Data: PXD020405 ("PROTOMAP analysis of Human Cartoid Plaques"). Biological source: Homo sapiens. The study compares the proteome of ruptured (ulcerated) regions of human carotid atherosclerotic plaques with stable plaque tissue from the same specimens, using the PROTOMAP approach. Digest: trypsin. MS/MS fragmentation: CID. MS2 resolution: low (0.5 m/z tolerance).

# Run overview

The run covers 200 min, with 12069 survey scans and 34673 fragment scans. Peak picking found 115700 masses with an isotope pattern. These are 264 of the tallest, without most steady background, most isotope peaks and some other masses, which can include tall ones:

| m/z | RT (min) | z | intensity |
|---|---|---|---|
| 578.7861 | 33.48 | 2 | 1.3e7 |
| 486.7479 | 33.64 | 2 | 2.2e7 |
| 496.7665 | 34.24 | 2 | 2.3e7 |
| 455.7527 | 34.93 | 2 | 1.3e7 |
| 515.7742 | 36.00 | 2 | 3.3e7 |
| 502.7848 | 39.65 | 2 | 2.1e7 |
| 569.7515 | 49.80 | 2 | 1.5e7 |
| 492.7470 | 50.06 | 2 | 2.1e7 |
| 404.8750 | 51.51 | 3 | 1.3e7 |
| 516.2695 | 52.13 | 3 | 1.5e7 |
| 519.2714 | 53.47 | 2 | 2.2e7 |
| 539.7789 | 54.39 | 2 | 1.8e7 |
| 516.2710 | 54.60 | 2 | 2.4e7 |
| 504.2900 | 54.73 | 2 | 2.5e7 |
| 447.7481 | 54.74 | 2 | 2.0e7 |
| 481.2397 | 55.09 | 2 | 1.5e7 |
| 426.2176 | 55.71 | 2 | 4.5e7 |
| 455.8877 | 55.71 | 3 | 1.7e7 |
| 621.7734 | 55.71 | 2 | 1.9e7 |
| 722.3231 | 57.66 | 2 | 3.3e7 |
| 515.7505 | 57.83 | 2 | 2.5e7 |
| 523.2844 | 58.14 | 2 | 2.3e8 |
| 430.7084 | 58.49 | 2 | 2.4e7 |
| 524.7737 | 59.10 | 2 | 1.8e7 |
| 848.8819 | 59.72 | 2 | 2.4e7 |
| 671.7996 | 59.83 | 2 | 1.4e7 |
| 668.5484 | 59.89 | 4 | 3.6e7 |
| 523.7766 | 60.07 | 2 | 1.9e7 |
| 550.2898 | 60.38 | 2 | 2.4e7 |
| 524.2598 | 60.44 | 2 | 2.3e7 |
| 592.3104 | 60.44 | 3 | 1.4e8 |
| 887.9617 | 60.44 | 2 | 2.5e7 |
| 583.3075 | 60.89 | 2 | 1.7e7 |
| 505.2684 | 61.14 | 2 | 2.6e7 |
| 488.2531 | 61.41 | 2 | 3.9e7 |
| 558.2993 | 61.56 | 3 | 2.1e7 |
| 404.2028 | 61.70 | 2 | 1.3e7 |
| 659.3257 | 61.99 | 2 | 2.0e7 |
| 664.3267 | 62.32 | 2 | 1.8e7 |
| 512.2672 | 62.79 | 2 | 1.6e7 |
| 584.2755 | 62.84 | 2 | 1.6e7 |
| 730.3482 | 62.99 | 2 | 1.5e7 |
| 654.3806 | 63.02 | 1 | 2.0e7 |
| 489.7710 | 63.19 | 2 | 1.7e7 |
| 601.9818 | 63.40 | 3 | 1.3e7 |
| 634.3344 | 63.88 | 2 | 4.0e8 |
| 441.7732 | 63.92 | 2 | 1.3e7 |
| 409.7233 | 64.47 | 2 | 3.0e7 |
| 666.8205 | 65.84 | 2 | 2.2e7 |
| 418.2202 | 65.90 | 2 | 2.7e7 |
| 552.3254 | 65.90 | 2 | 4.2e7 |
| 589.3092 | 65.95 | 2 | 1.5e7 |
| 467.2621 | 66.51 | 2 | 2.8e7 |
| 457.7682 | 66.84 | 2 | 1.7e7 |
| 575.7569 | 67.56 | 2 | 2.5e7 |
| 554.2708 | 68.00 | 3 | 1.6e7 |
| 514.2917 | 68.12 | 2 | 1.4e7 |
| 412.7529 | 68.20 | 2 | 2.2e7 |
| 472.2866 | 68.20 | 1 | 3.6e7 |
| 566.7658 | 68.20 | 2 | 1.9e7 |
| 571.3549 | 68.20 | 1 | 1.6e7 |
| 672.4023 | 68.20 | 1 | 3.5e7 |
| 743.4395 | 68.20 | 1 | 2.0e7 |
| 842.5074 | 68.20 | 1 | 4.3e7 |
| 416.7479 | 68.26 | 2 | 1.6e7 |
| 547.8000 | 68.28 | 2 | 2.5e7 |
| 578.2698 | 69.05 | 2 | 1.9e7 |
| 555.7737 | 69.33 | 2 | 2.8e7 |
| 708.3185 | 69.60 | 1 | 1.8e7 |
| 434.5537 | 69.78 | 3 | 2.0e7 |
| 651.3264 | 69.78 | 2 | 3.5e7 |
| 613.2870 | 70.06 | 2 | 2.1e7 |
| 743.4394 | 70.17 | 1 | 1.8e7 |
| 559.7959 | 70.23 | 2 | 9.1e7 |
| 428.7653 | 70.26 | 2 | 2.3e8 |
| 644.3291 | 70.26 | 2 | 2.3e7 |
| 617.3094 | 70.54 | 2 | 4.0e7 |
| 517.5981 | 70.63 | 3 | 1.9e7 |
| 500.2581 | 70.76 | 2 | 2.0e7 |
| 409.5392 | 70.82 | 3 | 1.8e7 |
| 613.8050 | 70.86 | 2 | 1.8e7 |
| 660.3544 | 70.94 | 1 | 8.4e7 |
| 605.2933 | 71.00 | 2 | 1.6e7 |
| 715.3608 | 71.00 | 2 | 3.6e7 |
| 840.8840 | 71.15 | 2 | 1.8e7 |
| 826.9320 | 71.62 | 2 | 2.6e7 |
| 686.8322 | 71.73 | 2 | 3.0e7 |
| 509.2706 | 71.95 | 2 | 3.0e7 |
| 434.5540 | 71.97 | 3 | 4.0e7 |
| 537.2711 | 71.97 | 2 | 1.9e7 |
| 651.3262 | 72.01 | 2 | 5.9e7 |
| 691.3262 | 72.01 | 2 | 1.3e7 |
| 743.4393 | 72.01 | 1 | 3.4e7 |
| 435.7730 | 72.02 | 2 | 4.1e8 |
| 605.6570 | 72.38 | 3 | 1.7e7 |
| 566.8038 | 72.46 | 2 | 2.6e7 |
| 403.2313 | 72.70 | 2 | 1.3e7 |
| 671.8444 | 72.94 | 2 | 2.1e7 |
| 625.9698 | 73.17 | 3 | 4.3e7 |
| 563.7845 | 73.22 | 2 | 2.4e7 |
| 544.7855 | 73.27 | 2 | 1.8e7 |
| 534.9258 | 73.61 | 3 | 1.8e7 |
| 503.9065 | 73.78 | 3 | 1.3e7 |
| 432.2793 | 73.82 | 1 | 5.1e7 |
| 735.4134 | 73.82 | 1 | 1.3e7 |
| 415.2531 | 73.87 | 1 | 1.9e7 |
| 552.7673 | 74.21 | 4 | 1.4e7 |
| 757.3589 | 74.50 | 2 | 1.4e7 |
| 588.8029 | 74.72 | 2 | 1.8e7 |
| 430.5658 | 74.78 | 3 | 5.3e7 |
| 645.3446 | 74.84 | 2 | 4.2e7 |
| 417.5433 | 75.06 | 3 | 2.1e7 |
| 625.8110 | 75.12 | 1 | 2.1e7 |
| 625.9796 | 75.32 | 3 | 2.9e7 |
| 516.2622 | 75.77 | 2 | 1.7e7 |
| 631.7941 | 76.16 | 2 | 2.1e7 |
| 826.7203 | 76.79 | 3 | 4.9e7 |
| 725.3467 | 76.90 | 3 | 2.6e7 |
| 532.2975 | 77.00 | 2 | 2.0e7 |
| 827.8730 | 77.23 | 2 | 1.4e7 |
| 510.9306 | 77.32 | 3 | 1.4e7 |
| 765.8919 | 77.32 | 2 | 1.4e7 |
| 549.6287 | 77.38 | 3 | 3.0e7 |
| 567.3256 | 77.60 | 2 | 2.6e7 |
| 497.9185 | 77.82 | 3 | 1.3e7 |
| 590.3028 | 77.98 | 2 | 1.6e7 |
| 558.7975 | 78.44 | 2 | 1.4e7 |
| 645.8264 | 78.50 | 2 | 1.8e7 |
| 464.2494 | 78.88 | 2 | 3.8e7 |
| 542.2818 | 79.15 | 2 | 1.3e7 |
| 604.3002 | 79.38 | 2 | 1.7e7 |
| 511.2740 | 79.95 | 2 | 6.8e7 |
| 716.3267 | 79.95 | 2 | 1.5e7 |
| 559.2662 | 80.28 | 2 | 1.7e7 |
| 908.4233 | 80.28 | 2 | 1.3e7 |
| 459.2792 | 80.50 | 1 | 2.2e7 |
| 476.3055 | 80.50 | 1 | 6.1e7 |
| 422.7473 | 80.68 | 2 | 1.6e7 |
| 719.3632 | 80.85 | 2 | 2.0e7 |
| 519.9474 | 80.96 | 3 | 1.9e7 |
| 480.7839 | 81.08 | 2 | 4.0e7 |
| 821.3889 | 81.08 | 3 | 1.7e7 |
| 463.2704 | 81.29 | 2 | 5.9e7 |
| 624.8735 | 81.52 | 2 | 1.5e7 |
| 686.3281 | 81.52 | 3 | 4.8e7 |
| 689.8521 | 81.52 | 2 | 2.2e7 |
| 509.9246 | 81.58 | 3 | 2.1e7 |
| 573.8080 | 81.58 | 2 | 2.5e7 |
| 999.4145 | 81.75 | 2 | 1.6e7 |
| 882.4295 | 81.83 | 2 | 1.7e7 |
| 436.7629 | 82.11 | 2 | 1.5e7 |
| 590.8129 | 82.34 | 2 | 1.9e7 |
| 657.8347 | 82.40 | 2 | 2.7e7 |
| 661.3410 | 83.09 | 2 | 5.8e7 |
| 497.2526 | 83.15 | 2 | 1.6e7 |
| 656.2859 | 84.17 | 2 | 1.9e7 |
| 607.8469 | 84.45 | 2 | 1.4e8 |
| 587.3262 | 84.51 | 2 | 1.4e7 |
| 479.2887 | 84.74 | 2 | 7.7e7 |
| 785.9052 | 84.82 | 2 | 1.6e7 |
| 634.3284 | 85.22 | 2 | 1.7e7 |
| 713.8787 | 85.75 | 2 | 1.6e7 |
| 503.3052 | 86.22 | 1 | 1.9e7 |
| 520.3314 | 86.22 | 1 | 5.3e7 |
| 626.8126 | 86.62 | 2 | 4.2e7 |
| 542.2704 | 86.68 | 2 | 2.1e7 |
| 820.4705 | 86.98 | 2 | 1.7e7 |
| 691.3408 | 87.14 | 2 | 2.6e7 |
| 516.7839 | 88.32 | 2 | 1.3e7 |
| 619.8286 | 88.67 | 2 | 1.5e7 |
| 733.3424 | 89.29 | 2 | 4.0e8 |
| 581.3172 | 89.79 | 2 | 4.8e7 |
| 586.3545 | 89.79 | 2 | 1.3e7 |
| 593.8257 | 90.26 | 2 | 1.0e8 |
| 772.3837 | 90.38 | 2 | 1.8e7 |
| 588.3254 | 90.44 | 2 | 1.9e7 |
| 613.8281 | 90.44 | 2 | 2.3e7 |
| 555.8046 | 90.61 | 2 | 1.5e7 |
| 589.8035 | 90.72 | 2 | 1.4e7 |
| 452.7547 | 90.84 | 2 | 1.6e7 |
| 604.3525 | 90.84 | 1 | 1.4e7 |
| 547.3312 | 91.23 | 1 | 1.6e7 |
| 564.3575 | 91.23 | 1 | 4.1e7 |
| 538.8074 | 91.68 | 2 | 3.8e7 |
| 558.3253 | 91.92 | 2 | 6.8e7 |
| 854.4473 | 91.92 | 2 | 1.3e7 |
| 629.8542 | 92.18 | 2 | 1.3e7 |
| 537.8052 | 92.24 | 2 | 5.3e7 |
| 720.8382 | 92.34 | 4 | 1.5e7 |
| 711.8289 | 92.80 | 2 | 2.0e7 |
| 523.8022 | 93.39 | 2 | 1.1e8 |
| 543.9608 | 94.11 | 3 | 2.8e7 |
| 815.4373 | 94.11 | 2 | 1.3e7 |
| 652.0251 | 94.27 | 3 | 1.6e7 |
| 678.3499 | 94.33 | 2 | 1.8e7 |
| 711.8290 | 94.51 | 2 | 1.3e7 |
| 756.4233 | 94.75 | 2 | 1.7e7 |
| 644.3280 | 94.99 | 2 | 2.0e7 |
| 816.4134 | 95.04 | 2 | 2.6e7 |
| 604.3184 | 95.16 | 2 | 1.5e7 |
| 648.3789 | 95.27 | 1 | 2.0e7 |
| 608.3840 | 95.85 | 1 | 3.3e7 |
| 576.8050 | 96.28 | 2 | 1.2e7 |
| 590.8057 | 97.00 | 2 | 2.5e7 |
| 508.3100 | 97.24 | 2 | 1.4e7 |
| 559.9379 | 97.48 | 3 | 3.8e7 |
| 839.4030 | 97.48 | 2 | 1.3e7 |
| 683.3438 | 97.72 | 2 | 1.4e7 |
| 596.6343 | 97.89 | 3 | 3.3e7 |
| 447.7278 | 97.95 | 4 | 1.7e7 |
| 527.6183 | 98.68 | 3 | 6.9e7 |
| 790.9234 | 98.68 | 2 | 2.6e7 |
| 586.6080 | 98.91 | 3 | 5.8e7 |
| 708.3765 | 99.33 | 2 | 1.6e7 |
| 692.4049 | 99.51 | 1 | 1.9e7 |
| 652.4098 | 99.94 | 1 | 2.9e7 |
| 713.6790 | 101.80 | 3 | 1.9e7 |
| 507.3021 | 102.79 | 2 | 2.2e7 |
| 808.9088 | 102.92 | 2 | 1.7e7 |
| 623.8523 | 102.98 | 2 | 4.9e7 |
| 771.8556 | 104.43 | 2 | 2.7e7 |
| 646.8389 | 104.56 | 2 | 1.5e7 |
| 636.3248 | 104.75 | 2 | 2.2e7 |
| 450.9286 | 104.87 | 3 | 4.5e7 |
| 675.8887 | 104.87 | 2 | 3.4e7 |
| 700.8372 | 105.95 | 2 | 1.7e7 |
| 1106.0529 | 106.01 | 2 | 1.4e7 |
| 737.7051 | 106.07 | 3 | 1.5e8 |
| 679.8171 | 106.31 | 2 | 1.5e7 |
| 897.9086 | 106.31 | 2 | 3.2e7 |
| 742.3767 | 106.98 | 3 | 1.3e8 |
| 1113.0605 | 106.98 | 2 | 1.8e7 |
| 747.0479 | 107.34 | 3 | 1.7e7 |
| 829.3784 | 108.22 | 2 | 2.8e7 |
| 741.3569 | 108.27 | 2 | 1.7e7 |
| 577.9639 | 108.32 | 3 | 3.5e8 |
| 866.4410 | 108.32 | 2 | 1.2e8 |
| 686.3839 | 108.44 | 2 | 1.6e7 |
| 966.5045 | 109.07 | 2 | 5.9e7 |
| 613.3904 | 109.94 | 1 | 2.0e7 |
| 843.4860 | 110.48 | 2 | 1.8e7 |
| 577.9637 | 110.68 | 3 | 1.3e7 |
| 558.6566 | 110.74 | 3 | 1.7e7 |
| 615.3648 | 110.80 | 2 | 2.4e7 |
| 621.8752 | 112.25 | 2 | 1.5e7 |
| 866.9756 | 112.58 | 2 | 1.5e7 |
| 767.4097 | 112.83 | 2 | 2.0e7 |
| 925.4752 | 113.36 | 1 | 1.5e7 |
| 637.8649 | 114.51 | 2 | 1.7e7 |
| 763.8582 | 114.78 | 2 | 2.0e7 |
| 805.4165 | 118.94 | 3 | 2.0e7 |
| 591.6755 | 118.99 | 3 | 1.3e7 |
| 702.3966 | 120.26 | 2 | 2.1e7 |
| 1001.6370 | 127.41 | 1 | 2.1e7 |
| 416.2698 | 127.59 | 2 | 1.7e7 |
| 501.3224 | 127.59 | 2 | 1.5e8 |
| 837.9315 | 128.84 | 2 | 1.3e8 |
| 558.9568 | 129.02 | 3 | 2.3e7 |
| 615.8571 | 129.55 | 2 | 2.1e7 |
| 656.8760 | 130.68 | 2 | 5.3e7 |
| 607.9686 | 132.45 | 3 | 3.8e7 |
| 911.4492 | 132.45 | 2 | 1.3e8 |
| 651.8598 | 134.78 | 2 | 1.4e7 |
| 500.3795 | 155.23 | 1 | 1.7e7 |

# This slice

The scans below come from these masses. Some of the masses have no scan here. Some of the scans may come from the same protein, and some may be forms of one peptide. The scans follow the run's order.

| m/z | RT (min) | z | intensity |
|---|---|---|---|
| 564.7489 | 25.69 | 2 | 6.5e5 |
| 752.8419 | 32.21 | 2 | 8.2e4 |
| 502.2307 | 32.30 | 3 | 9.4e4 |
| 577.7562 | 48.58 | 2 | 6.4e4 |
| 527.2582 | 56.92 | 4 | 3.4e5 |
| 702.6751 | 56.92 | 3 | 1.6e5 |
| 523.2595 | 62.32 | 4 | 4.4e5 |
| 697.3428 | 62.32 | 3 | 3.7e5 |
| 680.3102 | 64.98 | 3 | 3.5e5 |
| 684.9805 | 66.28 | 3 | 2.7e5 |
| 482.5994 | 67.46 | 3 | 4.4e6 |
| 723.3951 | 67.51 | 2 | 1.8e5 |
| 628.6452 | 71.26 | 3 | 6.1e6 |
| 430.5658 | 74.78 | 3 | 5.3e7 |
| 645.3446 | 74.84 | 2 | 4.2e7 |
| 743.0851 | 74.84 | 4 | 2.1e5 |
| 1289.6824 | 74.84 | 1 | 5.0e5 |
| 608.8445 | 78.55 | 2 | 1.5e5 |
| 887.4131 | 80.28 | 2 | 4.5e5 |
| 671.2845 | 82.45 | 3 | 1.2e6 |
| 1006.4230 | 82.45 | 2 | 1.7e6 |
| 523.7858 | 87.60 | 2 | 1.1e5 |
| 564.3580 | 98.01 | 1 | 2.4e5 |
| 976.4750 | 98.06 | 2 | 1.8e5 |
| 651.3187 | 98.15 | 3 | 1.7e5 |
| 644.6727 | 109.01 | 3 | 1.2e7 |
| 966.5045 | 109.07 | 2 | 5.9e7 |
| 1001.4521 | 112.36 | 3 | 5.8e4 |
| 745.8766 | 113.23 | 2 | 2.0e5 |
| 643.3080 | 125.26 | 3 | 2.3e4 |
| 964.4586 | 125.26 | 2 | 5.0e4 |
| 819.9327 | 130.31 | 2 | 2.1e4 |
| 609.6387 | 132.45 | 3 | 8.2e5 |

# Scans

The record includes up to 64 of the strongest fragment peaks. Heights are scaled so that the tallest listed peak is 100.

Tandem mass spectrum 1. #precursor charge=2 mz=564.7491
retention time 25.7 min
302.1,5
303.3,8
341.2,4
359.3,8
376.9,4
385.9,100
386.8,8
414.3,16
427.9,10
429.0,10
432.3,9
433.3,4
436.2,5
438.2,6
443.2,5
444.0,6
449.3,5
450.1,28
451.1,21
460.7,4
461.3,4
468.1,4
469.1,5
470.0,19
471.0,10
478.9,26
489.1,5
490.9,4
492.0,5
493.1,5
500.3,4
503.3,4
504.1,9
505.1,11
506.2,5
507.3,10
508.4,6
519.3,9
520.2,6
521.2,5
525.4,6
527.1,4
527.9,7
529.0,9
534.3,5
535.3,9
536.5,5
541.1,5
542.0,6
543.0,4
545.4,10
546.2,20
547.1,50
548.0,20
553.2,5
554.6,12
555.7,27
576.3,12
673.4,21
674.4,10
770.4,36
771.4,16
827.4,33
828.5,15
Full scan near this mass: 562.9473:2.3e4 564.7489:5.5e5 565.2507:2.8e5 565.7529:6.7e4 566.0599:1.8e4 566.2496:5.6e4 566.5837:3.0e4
Peak assignments:
y3+: 303.3
y4+: 432.3
y5+: 519.3
y6+: 576.3
y7+: 673.4
y8+: 770.4
y8++: 385.9
y9+: 827.4
y10++: 478.9
b3+: 302.1
b4+: 359.3
b6+: 553.2
b4-H2O+: 341.2
b5-H2O+: 438.2
b6-H2O+: 535.3
y9++ or y4-H2O+: 414.3
prec-H2O++: 555.7
y7+ isotope: 674.4
y8+ isotope: 771.4
y9+ isotope: 828.5
Suggested sequence: GDEGPPGSEGAR
Confidence: 99%
Protein: Collagen alpha-1(VI) chain (COL6A1, P12109)

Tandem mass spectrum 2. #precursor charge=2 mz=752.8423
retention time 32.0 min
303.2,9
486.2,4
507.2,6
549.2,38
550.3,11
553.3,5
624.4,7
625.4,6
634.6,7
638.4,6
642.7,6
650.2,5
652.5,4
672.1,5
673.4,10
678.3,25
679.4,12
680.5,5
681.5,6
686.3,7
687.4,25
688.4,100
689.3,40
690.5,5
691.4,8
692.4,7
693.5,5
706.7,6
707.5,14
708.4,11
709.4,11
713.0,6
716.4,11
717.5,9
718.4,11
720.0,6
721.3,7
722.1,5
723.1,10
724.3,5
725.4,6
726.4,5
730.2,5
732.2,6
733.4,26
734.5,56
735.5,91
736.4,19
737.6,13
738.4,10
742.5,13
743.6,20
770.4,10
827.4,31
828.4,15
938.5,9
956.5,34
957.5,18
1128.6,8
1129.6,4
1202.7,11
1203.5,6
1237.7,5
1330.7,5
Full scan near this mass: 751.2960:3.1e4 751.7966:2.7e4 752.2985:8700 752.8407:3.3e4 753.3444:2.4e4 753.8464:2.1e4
Compared with scan 1, this peptide measures about 376.19 Da heavier. Recurring here: scan 1's y3+, y7+, y8+ and y9+. Moved by the same mass: scan 1's b3+ to 678.3 (b6+ here), b4+ to 735.5 (b7+ here).
Peak assignments:
y3+: 303.2
y7+: 673.4
y8+: 770.4
y9+: 827.4
y10+: 956.5
y12+: 1128.6
b5+: 549.2
b6+: 678.3
b7+: 735.5
b12+: 1202.7
b14+: 1330.7
y10-H2O+: 938.5
b7-NH3+: 718.4
a6+: 650.2
b5+ isotope: 550.3
b6+ isotope: 679.4
b7+ isotope: 736.4
y9+ isotope: 828.4
y10+ isotope: 957.5
y12+ isotope: 1129.6
b12+ isotope: 1203.5
Suggested sequence: GYRGDEGPPGSEGAR
Confidence: 99%
Protein: Collagen alpha-1(VI) chain (COL6A1, P12109)

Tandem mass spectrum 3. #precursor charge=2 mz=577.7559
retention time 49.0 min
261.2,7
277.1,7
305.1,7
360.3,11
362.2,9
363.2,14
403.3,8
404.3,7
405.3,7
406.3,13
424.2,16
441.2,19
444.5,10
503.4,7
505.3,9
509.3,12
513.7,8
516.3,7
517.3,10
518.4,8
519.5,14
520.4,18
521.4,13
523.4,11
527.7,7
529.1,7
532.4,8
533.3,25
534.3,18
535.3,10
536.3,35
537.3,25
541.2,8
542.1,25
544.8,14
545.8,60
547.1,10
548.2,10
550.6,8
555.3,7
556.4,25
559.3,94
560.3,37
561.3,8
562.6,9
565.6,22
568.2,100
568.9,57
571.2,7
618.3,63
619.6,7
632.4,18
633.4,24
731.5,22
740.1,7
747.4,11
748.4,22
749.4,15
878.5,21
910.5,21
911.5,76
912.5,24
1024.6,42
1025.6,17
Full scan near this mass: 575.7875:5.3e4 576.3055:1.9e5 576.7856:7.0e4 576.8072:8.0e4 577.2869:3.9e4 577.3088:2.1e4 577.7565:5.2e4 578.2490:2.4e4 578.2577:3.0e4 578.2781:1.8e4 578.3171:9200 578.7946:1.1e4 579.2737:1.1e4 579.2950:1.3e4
Peak assignments:
y3+: 305.1
y4+: 406.3
y5++: 261.2
y6+: 618.3
y7+: 731.5
y8+: 878.5
b2+: 277.1
b3+: 424.2
y5-H2O+: 503.4
a4+: 509.3
prec-H2O++: 568.9
Suggested sequence: M(+15.99)EM(+15.99)LPDTTGK
Confidence: 99%
Protein: Synaptopodin-2 (SYNPO2, Q9UMS6)

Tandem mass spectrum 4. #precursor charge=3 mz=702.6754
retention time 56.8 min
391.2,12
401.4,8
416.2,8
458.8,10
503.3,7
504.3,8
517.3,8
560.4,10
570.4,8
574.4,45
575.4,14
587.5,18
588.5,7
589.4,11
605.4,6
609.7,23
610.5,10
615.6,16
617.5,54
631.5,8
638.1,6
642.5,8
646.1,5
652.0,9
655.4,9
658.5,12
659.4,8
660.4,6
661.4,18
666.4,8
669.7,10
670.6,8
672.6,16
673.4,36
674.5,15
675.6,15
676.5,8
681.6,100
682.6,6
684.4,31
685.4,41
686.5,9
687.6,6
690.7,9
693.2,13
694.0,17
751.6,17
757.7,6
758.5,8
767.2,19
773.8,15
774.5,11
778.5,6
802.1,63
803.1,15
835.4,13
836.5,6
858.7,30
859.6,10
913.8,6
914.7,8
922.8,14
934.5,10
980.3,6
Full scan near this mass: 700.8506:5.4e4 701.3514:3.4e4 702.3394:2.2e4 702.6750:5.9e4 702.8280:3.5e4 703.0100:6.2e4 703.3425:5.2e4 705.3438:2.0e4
Peak assignments:
y5+: 517.3
y6+: 574.4
y7+: 673.4
y9++: 458.8
y12++: 652.0
y14++: 751.6
y15++: 802.1
y16++: 858.7
y18++: 980.3
b3+: 391.2
b4+: 504.3
b5+: 605.4
b13++: 767.2
y7-H2O+: 655.4
y17++ or b17++: 922.8
y6+ isotope: 575.4
y7+ isotope: 674.5
Suggested sequence: M(+15.99)DQITAQKEEDKVGGTPSR
Confidence: 99%
Protein: Synaptopodin-2 (SYNPO2, Q9UMS6)

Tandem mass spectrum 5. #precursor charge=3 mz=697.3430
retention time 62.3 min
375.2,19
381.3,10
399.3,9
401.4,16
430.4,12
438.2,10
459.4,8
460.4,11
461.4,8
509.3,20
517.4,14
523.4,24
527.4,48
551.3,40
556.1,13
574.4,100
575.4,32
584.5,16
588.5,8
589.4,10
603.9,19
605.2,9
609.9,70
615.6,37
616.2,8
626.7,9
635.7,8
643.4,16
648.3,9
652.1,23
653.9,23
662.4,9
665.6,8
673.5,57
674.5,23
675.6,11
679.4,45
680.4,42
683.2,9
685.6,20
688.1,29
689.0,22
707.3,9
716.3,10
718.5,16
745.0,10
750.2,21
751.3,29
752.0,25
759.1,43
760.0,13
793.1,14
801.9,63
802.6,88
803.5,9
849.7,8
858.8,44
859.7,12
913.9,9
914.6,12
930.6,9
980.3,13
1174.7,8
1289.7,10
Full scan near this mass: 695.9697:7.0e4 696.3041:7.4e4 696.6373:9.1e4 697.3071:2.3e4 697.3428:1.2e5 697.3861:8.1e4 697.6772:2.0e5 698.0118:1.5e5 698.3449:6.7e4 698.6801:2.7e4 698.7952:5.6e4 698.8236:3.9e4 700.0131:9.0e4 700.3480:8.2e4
Relative to scan 4, this peptide measures about 16.00 Da lighter. The peaks in common include scan 4's y5+, y6+, y7+, y12++, y14++, y15++, y16++ and y18++. Moved by the same mass, divided by the ion's charge: that scan's b3+ to 375.2, b5+ to 589.4, b13++ to 759.1.
Peak assignments:
y4+: 460.4
y5+: 517.4
y6+: 574.4
y7+: 673.5
y8++: 401.4
y12++: 652.1
y13++: 716.3
y14++: 751.3
y15++: 801.9
y16++: 858.8
y17+++: 615.6
y18++: 980.3
y18+++: 653.9
b3+: 375.2
b5+: 589.4
b11+: 1289.7
b13++: 759.1
y16-H2O++: 849.7
b13-H2O++: 750.2
y10++ or b9++: 523.4
y11+ or b10+: 1174.7
y6+ isotope: 575.4
y7+ isotope: 674.5
Suggested sequence: MDQITAQKEEDKVGGTPSR
Confidence: 99%
Protein: Synaptopodin-2 (SYNPO2, Q9UMS6)

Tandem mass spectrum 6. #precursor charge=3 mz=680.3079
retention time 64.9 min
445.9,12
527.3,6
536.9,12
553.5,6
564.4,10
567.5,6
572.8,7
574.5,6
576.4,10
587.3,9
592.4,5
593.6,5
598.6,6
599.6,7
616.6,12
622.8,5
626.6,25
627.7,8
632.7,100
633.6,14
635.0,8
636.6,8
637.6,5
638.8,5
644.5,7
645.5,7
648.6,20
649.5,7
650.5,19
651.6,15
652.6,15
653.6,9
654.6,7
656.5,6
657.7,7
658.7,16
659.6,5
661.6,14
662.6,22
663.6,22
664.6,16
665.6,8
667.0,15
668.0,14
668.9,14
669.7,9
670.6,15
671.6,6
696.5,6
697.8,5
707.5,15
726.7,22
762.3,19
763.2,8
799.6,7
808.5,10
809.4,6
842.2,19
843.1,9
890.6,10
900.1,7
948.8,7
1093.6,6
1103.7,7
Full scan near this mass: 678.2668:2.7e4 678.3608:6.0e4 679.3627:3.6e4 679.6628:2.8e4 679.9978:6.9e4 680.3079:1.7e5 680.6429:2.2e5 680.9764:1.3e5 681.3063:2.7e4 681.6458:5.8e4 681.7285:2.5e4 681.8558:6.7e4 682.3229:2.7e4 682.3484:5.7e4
Peak assignments:
y4+: 553.5
y5+: 650.5
y6+: 707.5
y7+: 808.5
y13++: 726.7
y14++: 762.3
y15++: 842.2
y17+++: 632.7
b12++: 616.6
b13++: 667.0
y7+ isotope: 809.4
Suggested sequence: SGPDC(+57.02)AGSLKEETGPSYQR
Confidence: 99%
Protein: Synaptopodin-2 (SYNPO2, Q9UMS6)

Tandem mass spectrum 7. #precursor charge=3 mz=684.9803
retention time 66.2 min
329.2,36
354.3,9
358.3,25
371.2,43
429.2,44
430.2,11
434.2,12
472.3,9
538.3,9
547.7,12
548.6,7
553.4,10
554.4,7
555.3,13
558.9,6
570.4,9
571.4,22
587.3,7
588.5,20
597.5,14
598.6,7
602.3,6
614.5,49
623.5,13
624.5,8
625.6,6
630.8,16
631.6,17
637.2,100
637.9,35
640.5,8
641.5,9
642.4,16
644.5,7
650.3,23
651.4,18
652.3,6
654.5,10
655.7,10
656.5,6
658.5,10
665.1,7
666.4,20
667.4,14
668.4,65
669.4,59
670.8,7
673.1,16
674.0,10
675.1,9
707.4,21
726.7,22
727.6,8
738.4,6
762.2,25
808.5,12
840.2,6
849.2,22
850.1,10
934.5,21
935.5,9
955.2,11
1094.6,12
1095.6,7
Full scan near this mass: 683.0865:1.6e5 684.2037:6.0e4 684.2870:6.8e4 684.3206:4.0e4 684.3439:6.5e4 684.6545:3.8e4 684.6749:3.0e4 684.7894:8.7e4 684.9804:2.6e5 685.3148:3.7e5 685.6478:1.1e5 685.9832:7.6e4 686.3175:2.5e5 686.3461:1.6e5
Peak assignments: no ion series assigned
Suggested sequence: unassigned

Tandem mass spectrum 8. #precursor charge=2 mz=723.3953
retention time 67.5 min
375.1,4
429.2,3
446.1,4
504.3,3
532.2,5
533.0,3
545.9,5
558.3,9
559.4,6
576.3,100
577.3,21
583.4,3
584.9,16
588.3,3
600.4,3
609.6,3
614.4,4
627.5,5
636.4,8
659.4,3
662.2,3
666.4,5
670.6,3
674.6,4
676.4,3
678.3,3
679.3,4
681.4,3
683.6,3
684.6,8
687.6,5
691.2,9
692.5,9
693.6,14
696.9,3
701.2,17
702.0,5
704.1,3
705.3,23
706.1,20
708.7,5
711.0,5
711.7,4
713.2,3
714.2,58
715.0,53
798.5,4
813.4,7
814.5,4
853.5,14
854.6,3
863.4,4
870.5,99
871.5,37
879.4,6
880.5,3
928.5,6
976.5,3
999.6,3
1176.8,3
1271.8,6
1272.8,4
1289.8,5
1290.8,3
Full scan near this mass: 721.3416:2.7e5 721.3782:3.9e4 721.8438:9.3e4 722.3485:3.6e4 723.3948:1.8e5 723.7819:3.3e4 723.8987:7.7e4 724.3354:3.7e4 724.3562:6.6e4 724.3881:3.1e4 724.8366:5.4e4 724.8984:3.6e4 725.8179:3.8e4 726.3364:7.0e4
Peak assignments:
y4+: 576.3
y5+: 691.2
y7+: 863.4
y8+: 976.5
y11+: 1289.8
b5+: 583.4
b8+: 870.5
y4-H2O+: 558.3
b8-NH3+: 853.5
b6-H2O+ or b11++: 636.4
prec-H2O++: 714.2
y4+ isotope: 577.3
b8-NH3+ isotope: 854.6
b8+ isotope: 871.5
y11+ isotope: 1290.8
Suggested sequence: RLSIIATDHTYR
Confidence: 98%
Protein: Collagen alpha-1(VI) chain (COL6A1, P12109)

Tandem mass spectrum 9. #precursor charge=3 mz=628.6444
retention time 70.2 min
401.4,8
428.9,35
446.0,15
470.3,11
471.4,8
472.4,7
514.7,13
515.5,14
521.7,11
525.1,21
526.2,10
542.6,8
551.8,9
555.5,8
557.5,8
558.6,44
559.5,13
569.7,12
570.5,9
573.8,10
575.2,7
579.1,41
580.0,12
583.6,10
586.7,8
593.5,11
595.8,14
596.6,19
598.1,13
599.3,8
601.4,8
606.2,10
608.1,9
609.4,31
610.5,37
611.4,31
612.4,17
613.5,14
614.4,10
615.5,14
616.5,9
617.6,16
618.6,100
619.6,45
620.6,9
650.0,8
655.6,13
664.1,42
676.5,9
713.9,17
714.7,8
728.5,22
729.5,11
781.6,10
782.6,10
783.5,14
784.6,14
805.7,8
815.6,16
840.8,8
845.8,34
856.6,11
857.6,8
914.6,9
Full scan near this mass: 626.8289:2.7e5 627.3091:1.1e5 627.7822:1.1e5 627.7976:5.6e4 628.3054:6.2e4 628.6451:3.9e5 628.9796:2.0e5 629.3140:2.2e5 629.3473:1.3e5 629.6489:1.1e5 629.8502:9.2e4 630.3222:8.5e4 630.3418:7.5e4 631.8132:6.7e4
Peak assignments:
y6+: 558.6
y8+: 728.5
y9+: 856.6
y9++: 428.9
y11++: 521.7
y18++: 845.8
b6+: 575.2
b11++: 514.7
b12++: 579.1
b14++: 664.1
b17++: 805.7
y6+ isotope: 559.5
y8+ isotope: 729.5
Suggested sequence: GHP(+15.99)GPP(+15.99)GPP(+15.99)GEQGLP(+15.99)GLAGK
Confidence: 50%
Alternative assignments: GHPGPP(+15.99)GP(+15.99)P(+15.99)GEQGLP(+15.99)GLAGK (prob. 5%)
Same sequence; the site is what is uncertain.
Protein: Collagen alpha-1(V) chain (COL5A1, P20908), if the peptide is right

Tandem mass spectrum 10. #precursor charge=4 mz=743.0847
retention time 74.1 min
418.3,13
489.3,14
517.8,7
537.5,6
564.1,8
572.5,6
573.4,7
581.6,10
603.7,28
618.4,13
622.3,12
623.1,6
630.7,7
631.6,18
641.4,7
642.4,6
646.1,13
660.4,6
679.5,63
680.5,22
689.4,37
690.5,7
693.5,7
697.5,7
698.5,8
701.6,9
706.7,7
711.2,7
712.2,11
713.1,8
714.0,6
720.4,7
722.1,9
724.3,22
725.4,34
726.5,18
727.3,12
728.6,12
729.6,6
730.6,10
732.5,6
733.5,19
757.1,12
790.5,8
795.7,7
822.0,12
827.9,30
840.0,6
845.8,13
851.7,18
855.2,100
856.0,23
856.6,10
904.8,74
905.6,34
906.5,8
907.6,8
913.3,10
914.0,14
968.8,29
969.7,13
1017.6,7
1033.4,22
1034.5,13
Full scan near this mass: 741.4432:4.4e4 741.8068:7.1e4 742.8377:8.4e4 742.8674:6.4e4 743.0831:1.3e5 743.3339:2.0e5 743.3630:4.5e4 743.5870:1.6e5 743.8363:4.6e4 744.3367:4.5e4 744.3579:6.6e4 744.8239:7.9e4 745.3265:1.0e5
Peak assignments:
y4+: 418.3
y5+: 489.3
y6+: 618.4
y7+: 733.5
y8+: 790.5
y10+: 1034.5
y10++: 517.8
y12++: 631.6
b13++: 757.1
b15++: 855.2
b16++: 904.8
b17++: 968.8
b18+++: 689.4
y14-H2O++: 720.4
Suggested sequence: FPDREENAVHSTEPVVQEN(+0.98)GDEAGEGR
Confidence: 65%
Alternative assignments: FPDREEN(+0.98)AVHSTEPVVQENGDEAGEGR (prob. 15%)
Same sequence; the site is what is uncertain.
Protein: Vigilin (HDLBP, Q00341)

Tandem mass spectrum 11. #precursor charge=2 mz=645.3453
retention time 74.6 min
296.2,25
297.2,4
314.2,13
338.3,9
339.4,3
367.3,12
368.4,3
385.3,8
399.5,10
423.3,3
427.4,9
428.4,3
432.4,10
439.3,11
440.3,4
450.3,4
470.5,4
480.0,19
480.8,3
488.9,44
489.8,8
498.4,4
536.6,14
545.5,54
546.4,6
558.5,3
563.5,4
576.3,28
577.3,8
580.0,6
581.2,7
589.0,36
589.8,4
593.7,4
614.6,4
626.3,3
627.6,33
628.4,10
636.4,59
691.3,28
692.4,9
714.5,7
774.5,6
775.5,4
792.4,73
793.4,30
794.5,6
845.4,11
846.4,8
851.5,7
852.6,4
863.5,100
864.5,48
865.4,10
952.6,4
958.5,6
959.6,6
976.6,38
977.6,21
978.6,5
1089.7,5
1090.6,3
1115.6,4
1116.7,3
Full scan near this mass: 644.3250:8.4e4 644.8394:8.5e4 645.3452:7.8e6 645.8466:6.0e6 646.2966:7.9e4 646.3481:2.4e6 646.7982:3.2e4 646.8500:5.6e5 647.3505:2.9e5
Against scan 8, the neutral mass is about 156.10 Da lighter. Shared peaks include that scan's y4+, y5+, y7+ and y8+. Moved by the same mass: scan 8's b5+ to 427.4 (b4+ here), b8+ to 714.5 (b7+ here).
Peak assignments:
y2+: 338.3
y3+: 439.3
y4+: 576.3
y5+: 691.3
y6+: 792.4
y7+: 863.5
y7++: 432.4
y8+: 976.6
y8++: 488.9
y9+: 1089.7
y9++: 545.5
y10++: 589.0
b3+: 314.2
b4+: 427.4
b5+: 498.4
b7+: 714.5
b8+: 851.5
b9+: 952.6
b10+: 1115.6
y6-H2O+: 774.5
y7-H2O+: 845.4
y8-H2O+: 958.5
y8-NH3+: 959.6
y9-H2O++: 536.6
b3-H2O+: 296.2
a4+: 399.5
prec-H2O++: 636.4
b4+ isotope: 428.4
y3+ isotope: 440.3
y4+ isotope: 577.3
y5+ isotope: 692.4
y6+ isotope: 793.4
b8+ isotope: 852.6
y7+ isotope: 864.5
y8+ isotope: 977.6
y9+ isotope: 1090.6
b10+ isotope: 1116.7
Suggested sequence: LSIIATDHTYR
Confidence: 99%
Protein: Collagen alpha-1(VI) chain (COL6A1, P12109)

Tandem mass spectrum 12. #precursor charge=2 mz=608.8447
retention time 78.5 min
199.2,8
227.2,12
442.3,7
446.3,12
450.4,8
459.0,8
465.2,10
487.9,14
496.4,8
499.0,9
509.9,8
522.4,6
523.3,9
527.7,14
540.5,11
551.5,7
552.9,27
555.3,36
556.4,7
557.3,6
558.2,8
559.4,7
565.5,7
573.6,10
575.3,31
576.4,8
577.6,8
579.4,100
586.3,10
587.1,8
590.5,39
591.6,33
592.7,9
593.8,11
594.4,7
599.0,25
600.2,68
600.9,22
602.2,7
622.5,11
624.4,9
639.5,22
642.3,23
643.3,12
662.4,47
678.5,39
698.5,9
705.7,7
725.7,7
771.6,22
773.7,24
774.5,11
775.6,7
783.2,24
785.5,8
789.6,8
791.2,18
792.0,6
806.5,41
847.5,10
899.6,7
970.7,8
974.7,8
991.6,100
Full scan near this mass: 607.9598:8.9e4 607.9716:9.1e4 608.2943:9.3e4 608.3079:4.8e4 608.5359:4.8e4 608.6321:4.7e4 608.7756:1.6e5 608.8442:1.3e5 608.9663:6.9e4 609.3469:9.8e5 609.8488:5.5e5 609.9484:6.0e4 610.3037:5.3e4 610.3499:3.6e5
Peak assignments: no ion series assigned
Suggested sequence: unassigned

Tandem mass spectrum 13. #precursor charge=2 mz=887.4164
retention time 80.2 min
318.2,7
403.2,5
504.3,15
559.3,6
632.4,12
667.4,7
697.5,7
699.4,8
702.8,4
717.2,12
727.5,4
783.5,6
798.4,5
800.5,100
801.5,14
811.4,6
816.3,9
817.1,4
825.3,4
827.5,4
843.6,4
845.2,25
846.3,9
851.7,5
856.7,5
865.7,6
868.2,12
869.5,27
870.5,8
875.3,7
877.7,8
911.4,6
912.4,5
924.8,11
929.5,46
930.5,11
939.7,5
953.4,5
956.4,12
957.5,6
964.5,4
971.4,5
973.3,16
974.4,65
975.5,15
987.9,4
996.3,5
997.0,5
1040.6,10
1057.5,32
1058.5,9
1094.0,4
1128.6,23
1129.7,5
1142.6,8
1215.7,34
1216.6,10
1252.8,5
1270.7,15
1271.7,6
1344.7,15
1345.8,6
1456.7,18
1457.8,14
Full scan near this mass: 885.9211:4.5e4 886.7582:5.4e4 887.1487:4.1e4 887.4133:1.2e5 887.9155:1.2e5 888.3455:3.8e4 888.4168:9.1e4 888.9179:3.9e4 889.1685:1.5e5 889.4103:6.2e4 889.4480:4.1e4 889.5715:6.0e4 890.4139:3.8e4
Peak assignments:
y3+: 318.2
y4+: 504.3
y6+: 632.4
y8+: 800.5
y9+: 929.5
y10+: 1057.5
y11+: 1128.6
y12+: 1215.7
y13+: 1344.7
y15++: 816.3
b5+: 559.3
b9+: 974.4
b11+: 1142.6
b13+: 1270.7
b14+: 1456.7
y9-H2O+: 911.4
y10-NH3+: 1040.6
b7-H2O+: 699.4
b8-H2O+: 827.5
b9-H2O+: 956.4
y8+ isotope: 801.5
y9+ isotope: 930.5
b9+ isotope: 975.5
y10+ isotope: 1058.5
y11+ isotope: 1129.7
y12+ isotope: 1216.6
b13+ isotope: 1271.7
y13+ isotope: 1345.8
Suggested sequence: AAC(+71.04)LESAQEPAGAWGNK
Confidence: 75%
Protein: Vigilin (HDLBP, Q00341), if the peptide is right

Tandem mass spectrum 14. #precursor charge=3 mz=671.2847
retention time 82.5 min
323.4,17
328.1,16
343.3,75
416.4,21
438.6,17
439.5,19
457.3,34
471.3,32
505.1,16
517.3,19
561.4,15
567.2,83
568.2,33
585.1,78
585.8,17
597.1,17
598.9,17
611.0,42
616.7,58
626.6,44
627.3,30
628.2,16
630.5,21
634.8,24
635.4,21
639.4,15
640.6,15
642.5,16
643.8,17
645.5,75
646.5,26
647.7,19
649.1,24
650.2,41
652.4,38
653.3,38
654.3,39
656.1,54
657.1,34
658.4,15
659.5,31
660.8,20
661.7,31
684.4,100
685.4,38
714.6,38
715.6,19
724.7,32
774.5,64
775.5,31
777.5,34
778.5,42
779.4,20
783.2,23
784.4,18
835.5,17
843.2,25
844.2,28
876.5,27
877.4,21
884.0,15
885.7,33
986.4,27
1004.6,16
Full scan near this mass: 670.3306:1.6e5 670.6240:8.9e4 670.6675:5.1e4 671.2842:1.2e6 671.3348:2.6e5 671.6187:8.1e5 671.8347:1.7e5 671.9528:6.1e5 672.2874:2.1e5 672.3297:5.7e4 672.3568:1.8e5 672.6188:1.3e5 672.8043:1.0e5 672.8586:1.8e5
Peak assignments:
y3+: 343.3
y4+: 471.3
y5+: 645.5
y5++: 323.4
y6+: 774.5
y8++: 505.1
y9++: 585.1
y11++: 714.6
y12++: 778.5
y13++: 843.2
b4+: 457.3
b8+: 1004.6
b13++: 835.5
b10-H2O++: 611.0
b6+ or b11++: 684.4
y5+ isotope: 646.5
y6+ isotope: 775.5
Suggested sequence: NNVEQVC(+57.02)C(+57.02)SFEC(+71.04)QPAR
Confidence: 90%
Protein: Collagen alpha-1(VI) chain (COL6A1, P12109)

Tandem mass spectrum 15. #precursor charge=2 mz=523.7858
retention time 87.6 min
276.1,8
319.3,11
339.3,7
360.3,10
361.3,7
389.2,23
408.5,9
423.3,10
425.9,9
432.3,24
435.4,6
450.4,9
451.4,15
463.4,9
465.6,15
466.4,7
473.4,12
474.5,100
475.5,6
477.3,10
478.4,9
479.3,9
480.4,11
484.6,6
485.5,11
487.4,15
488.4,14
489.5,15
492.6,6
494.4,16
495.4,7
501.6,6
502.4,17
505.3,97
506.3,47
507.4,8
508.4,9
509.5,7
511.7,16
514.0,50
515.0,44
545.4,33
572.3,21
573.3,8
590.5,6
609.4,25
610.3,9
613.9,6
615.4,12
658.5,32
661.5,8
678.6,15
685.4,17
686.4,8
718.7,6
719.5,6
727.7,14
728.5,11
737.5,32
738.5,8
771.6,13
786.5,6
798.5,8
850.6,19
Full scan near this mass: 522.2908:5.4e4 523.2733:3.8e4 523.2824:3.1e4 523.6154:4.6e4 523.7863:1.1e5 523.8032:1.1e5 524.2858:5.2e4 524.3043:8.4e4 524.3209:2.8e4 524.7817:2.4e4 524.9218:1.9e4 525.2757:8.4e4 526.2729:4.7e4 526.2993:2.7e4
Peak assignments:
y3+: 319.3
y4+: 432.3
y5+: 545.4
y6+: 658.5
y7+: 771.6
b2+: 276.1
b3+: 389.2
b4+: 502.4
b5+: 615.4
Suggested sequence: C(+57.02)DIIIISGR
Confidence: 99%
Protein: Vigilin (HDLBP, Q00341)

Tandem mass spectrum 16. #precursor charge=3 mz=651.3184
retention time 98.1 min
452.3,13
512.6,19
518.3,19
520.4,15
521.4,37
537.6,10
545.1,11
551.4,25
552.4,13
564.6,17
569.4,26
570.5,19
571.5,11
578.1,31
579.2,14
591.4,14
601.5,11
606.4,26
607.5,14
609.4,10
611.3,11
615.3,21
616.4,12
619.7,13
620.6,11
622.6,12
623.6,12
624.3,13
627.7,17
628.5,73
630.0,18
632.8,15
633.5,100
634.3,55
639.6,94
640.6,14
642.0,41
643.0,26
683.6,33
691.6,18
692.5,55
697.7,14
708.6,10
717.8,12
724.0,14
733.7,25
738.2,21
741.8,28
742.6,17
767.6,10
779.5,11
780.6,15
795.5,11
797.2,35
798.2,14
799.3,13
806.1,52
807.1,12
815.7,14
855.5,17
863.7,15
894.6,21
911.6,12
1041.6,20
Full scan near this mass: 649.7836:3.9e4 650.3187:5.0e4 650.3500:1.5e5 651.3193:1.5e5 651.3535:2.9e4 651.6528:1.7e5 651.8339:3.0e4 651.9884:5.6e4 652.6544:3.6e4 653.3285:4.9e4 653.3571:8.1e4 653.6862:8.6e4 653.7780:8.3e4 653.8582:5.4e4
Peak assignments:
y4+: 518.3
y6+: 779.5
y7+: 894.6
y8+: 1041.6
y8++: 521.4
y9++: 578.1
y10++: 628.5
y11++: 692.5
y13++: 806.1
y14++: 855.5
b5+: 569.4
b8+: 911.6
b4-H2O+: 452.3
b5-H2O+: 551.4
b7-H2O+: 780.6
Suggested sequence: ELVQVQTLM(+15.99)DNM(+15.99)TLER
Confidence: 99%
Protein: Early endosome antigen 1 (EEA1, Q15075)

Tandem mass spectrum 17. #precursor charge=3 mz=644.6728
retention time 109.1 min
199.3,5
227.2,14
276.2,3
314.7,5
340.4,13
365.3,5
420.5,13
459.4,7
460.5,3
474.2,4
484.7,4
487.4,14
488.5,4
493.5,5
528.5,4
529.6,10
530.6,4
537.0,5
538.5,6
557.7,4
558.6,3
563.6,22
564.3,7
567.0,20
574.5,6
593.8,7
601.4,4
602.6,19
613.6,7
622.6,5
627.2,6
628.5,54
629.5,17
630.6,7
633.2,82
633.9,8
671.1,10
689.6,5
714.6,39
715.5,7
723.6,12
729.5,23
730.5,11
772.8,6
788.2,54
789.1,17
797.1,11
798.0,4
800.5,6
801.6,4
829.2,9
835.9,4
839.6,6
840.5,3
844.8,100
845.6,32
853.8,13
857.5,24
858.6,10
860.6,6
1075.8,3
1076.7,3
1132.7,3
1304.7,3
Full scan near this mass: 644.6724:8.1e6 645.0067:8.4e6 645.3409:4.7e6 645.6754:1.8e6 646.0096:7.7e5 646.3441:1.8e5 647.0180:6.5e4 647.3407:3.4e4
Peak assignments:
y2+: 276.2
y6+: 628.5
y7+: 729.5
y7++: 365.3
y8+: 800.5
y9+: 857.5
y10++: 493.5
y11++: 537.0
y15++: 723.6
y16++: 797.1
y17++: 853.8
b2+: 227.2
b3+: 340.4
b4+: 487.4
b5+: 574.5
b6+: 689.6
b8+: 860.6
b9++: 474.2
b10+: 1075.8
b10++: 538.5
b11+: 1132.7
b11++: 567.0
b12++: 602.6
b13+: 1304.7
b17++: 829.2
y9-H2O+: 839.6
y9-H2O++: 420.5
y14-H2O++: 671.1
y15-H2O++: 714.6
y16-H2O++: 788.2
y17-H2O++: 844.8
b10-H2O++: 529.6
a2+: 199.3
a4+: 459.4
b4+ isotope: 488.5
y6+ isotope: 629.5
y7+ isotope: 730.5
y9+ isotope: 858.6
b10+ isotope: 1076.7
Suggested sequence: LLLFSDGNSQGATPAAIEK
Confidence: 99%
Protein: Collagen alpha-1(VI) chain (COL6A1, P12109)

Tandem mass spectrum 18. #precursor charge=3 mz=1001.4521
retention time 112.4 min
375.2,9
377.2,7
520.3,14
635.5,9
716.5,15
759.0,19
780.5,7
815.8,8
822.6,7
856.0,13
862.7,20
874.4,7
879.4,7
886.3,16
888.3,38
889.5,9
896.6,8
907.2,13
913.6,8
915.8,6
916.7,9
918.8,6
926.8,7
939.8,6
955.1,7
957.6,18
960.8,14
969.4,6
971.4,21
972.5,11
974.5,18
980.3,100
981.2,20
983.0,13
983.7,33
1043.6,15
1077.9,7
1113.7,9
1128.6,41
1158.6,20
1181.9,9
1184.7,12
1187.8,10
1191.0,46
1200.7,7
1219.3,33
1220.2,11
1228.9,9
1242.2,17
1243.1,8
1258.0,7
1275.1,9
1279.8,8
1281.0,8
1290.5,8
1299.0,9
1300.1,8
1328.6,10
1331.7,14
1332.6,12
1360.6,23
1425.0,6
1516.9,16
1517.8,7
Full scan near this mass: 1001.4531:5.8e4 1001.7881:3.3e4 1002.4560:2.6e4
Peak assignments:
y4+: 520.3
y5+: 635.5
y10+: 1279.8
y16++: 916.7
y17++: 980.3
y19++: 1077.9
y21++: 1191.0
y22++: 1219.3
y23+++: 856.0
y24++: 1331.7
y25++: 1360.6
y26++: 1425.0
b11+: 1043.6
b18++: 862.7
b19++: 926.8
b23++: 1184.7
b24++: 1242.2
b25++: 1299.0
y14-H2O++: 822.6
y17-H2O++: 971.4
y15++ or y24+++: 888.3
Suggested sequence: GPEGPQGP(+15.99)P(+15.99)GHQGP(+15.99)P(+15.99)GPDEC(+57.02)EILDIIM(+15.99)K
Confidence: 30%
Alternative assignments: GPEGPQGP(+15.99)P(+15.99)GHQGPP(+15.99)GP(+15.99)DEC(+57.02)EILDIIM(+15.99)K (prob. 30%)
Same sequence; the site is what is uncertain.
Protein: Collagen alpha-1(VI) chain (COL6A1, P12109), if the peptide is right

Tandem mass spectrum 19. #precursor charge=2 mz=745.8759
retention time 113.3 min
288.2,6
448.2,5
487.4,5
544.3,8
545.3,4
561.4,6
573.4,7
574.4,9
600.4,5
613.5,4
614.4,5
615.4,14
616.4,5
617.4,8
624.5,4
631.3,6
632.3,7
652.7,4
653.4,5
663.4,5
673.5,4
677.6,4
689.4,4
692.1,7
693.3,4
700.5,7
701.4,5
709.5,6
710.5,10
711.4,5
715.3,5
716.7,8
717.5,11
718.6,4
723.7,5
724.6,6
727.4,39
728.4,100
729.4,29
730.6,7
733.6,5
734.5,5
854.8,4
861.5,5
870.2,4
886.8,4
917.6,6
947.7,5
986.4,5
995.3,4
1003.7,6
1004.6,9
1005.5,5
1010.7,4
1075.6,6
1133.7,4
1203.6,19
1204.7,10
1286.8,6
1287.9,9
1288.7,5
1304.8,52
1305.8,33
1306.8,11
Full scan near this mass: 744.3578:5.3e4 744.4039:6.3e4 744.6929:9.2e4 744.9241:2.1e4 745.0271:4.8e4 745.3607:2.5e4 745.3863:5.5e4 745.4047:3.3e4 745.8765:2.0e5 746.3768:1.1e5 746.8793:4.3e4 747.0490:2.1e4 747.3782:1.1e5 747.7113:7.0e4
Compared with scan 17, the neutral mass is about 441.26 Da lighter. Shared peaks include scan 17's b4+, b5+, b6+, b10+ and b13+. Shifted by that mass: scan 17's y7+ to 288.2 (y3+ here).
Peak assignments:
y3+: 288.2
y6+: 544.3
y7+: 631.3
y11+: 1004.6
b4+: 487.4
b5+: 574.4
b6+: 689.4
b9+: 947.7
b10+: 1075.6
b12+: 1203.6
b13+: 1304.8
y7-NH3+: 614.4
y8-H2O+: 727.4
y11-H2O+: 986.4
b7-H2O+: 728.4
b13-H2O+: 1286.8
y6+ isotope: 545.3
b7-H2O+ isotope: 729.4
y11+ isotope: 1005.5
b12+ isotope: 1204.7
b13+ isotope: 1305.8
Suggested sequence: LLLFSDGNSQGATPA
Confidence: 99%
Protein: Collagen alpha-1(VI) chain (COL6A1, P12109)

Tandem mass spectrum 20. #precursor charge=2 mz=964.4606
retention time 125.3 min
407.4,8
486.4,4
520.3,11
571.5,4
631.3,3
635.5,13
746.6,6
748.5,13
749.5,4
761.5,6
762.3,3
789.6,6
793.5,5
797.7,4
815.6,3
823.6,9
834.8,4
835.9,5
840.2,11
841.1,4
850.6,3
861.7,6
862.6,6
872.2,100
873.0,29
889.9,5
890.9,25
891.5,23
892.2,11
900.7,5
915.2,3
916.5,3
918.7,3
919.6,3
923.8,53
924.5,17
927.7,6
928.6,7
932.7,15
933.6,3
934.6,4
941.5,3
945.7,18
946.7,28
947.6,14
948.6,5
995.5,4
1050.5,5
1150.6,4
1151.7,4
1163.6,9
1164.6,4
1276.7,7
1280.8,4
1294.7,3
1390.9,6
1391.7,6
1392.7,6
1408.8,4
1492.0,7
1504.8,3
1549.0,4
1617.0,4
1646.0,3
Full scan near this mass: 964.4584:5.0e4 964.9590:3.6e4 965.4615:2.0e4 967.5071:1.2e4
Peak assignments:
y3+: 407.4
y4+: 520.3
y5+: 635.5
y6+: 748.5
y7+: 861.7
y9+: 1150.6
y12+: 1492.0
y12++: 746.6
y13+: 1549.0
y14+: 1646.0
y14++: 823.6
y15++: 872.2
y16++: 900.7
b13+: 1408.8
y16-H2O++: 891.5
b8-NH3+: 761.5
b10-NH3+: 1050.5
b11-NH3+: 1163.6
b12-NH3+: 1276.7
b14-NH3+: 1504.8
b15-H2O+: 1617.0
y6+ isotope: 749.5
b8-NH3+ isotope: 762.3
y9+ isotope: 1151.7
b11-NH3+ isotope: 1164.6
Suggested sequence: QGPPGPDEC(+57.02)EILDIIM(+15.99)K
Confidence: 99%
Protein: Collagen alpha-1(VI) chain (COL6A1, P12109)

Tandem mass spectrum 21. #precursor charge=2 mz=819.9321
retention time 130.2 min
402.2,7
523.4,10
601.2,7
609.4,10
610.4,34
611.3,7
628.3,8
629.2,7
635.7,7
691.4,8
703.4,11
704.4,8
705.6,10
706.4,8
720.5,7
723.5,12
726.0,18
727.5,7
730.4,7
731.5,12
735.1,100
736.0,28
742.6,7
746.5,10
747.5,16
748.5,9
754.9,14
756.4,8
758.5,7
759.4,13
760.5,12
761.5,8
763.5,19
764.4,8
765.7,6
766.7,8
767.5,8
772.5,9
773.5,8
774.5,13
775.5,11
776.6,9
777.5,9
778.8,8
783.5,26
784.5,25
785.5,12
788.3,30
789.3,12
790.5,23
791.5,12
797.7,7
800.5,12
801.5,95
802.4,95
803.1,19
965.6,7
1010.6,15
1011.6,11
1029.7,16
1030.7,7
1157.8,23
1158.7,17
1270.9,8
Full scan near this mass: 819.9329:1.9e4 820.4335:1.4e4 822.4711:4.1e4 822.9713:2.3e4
Peak assignments:
y4+: 523.4
y5+: 610.4
y6+: 723.5
y8+: 1010.6
y9+: 1157.8
y10+: 1270.9
y12++: 735.1
y13++: 763.5
b9+: 1029.7
y6-H2O+: 705.6
b9+ isotope: 1030.7
y9+ isotope: 1158.7
Suggested sequence: LGPTLM(+15.99)C(+71.04)LLSTQFK
Confidence: 90%
Protein: Peroxidasin homolog (PXDN, Q92626)

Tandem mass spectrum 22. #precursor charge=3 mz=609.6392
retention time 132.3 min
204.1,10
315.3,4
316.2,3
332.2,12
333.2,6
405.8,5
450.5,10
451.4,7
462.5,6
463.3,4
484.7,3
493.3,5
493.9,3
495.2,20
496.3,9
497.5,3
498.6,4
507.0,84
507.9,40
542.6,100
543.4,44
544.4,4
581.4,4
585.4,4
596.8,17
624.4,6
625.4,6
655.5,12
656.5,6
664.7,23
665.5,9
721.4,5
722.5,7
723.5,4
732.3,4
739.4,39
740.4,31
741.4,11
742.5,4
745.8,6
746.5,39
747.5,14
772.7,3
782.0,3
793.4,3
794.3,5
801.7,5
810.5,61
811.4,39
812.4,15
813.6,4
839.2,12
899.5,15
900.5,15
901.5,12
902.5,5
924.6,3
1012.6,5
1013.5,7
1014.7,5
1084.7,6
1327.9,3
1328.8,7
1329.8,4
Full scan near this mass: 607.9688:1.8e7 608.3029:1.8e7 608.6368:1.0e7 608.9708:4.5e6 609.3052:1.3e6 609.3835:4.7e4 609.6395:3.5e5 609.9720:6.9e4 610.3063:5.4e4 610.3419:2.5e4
Peak assignments: no ion series assigned
Suggested sequence: no confident match

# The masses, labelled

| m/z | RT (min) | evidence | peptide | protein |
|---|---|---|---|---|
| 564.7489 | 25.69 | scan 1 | GDEGPPGSEGAR | COL6A1 |
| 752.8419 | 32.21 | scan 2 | GYRGDEGPPGSEGAR | COL6A1 |
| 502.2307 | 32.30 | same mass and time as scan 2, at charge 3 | GYRGDEGPPGSEGAR | COL6A1 |
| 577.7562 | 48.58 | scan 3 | M(+15.99)EM(+15.99)LPDTTGK | SYNPO2 |
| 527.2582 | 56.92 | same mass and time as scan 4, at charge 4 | M(+15.99)DQITAQKEEDKVGGTPSR | SYNPO2 |
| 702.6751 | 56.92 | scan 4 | M(+15.99)DQITAQKEEDKVGGTPSR | SYNPO2 |
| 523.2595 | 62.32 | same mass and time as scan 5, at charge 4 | MDQITAQKEEDKVGGTPSR | SYNPO2 |
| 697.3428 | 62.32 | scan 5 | MDQITAQKEEDKVGGTPSR | SYNPO2 |
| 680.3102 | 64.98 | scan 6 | SGPDC(+57.02)AGSLKEETGPSYQR | SYNPO2 |
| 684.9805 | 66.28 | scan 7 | unassigned | - |
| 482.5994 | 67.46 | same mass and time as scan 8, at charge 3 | RLSIIATDHTYR | COL6A1 |
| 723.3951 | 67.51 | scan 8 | RLSIIATDHTYR | COL6A1 |
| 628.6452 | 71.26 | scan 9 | GHP(+15.99)GPP(+15.99)GPP(+15.99)GEQGLP(+15.99)GLAGK (only a guess) | COL5A1, if the peptide is right |
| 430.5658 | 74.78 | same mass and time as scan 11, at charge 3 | LSIIATDHTYR | COL6A1 |
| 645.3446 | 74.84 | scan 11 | LSIIATDHTYR | COL6A1 |
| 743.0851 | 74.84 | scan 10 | FPDREENAVHSTEPVVQEN(+0.98)GDEAGEGR (site uncertain) | HDLBP |
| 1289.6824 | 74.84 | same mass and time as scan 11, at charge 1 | LSIIATDHTYR | COL6A1 |
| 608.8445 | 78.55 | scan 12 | unassigned | - |
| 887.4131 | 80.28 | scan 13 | AAC(+71.04)LESAQEPAGAWGNK (uncertain) | HDLBP, if the peptide is right |
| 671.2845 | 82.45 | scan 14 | NNVEQVC(+57.02)C(+57.02)SFEC(+71.04)QPAR | COL6A1 |
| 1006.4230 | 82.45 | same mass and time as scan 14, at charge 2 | NNVEQVC(+57.02)C(+57.02)SFEC(+71.04)QPAR | COL6A1 |
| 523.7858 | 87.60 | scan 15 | C(+57.02)DIIIISGR | HDLBP |
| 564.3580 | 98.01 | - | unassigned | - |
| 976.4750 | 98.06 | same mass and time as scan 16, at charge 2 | ELVQVQTLM(+15.99)DNM(+15.99)TLER | EEA1 |
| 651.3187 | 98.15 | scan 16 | ELVQVQTLM(+15.99)DNM(+15.99)TLER | EEA1 |
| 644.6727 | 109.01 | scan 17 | LLLFSDGNSQGATPAAIEK | COL6A1 |
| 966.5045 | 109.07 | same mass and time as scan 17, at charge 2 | LLLFSDGNSQGATPAAIEK | COL6A1 |
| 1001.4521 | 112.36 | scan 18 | GPEGPQGP(+15.99)P(+15.99)GHQGP(+15.99)P(+15.99)GPDEC(+57.02)EILDIIM(+15.99)K (only a guess) | COL6A1, if the peptide is right |
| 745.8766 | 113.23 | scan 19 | LLLFSDGNSQGATPA | COL6A1 |
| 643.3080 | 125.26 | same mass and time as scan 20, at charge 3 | QGPPGPDEC(+57.02)EILDIIM(+15.99)K | COL6A1 |
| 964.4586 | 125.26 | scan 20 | QGPPGPDEC(+57.02)EILDIIM(+15.99)K | COL6A1 |
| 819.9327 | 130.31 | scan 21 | LGPTLM(+15.99)C(+71.04)LLSTQFK | PXDN |
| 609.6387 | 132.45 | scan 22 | unassigned | - |

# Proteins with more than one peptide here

- Scans 1, 2, 8, 11, 14, 17, 19 and 20: 8 peptides of Collagen alpha-1(VI) chain (COL6A1, P12109). These scans cover residues 199-210, 241-256, 476-490, 586-602 and 939-957 of its 1028 residues. Scan 18 may belong here too.
- Scans 3, 4, 5 and 6: 3 peptides of Synaptopodin-2 (SYNPO2, Q9UMS6). These scans cover residues 148-166, 481-490 and 502-520 of its 1093 residues.
- Scans 10 and 15: 2 peptides of Vigilin (HDLBP, Q00341). These scans cover residues 909-935 and 948-956 of its 1268 residues. Scan 13 may belong here too.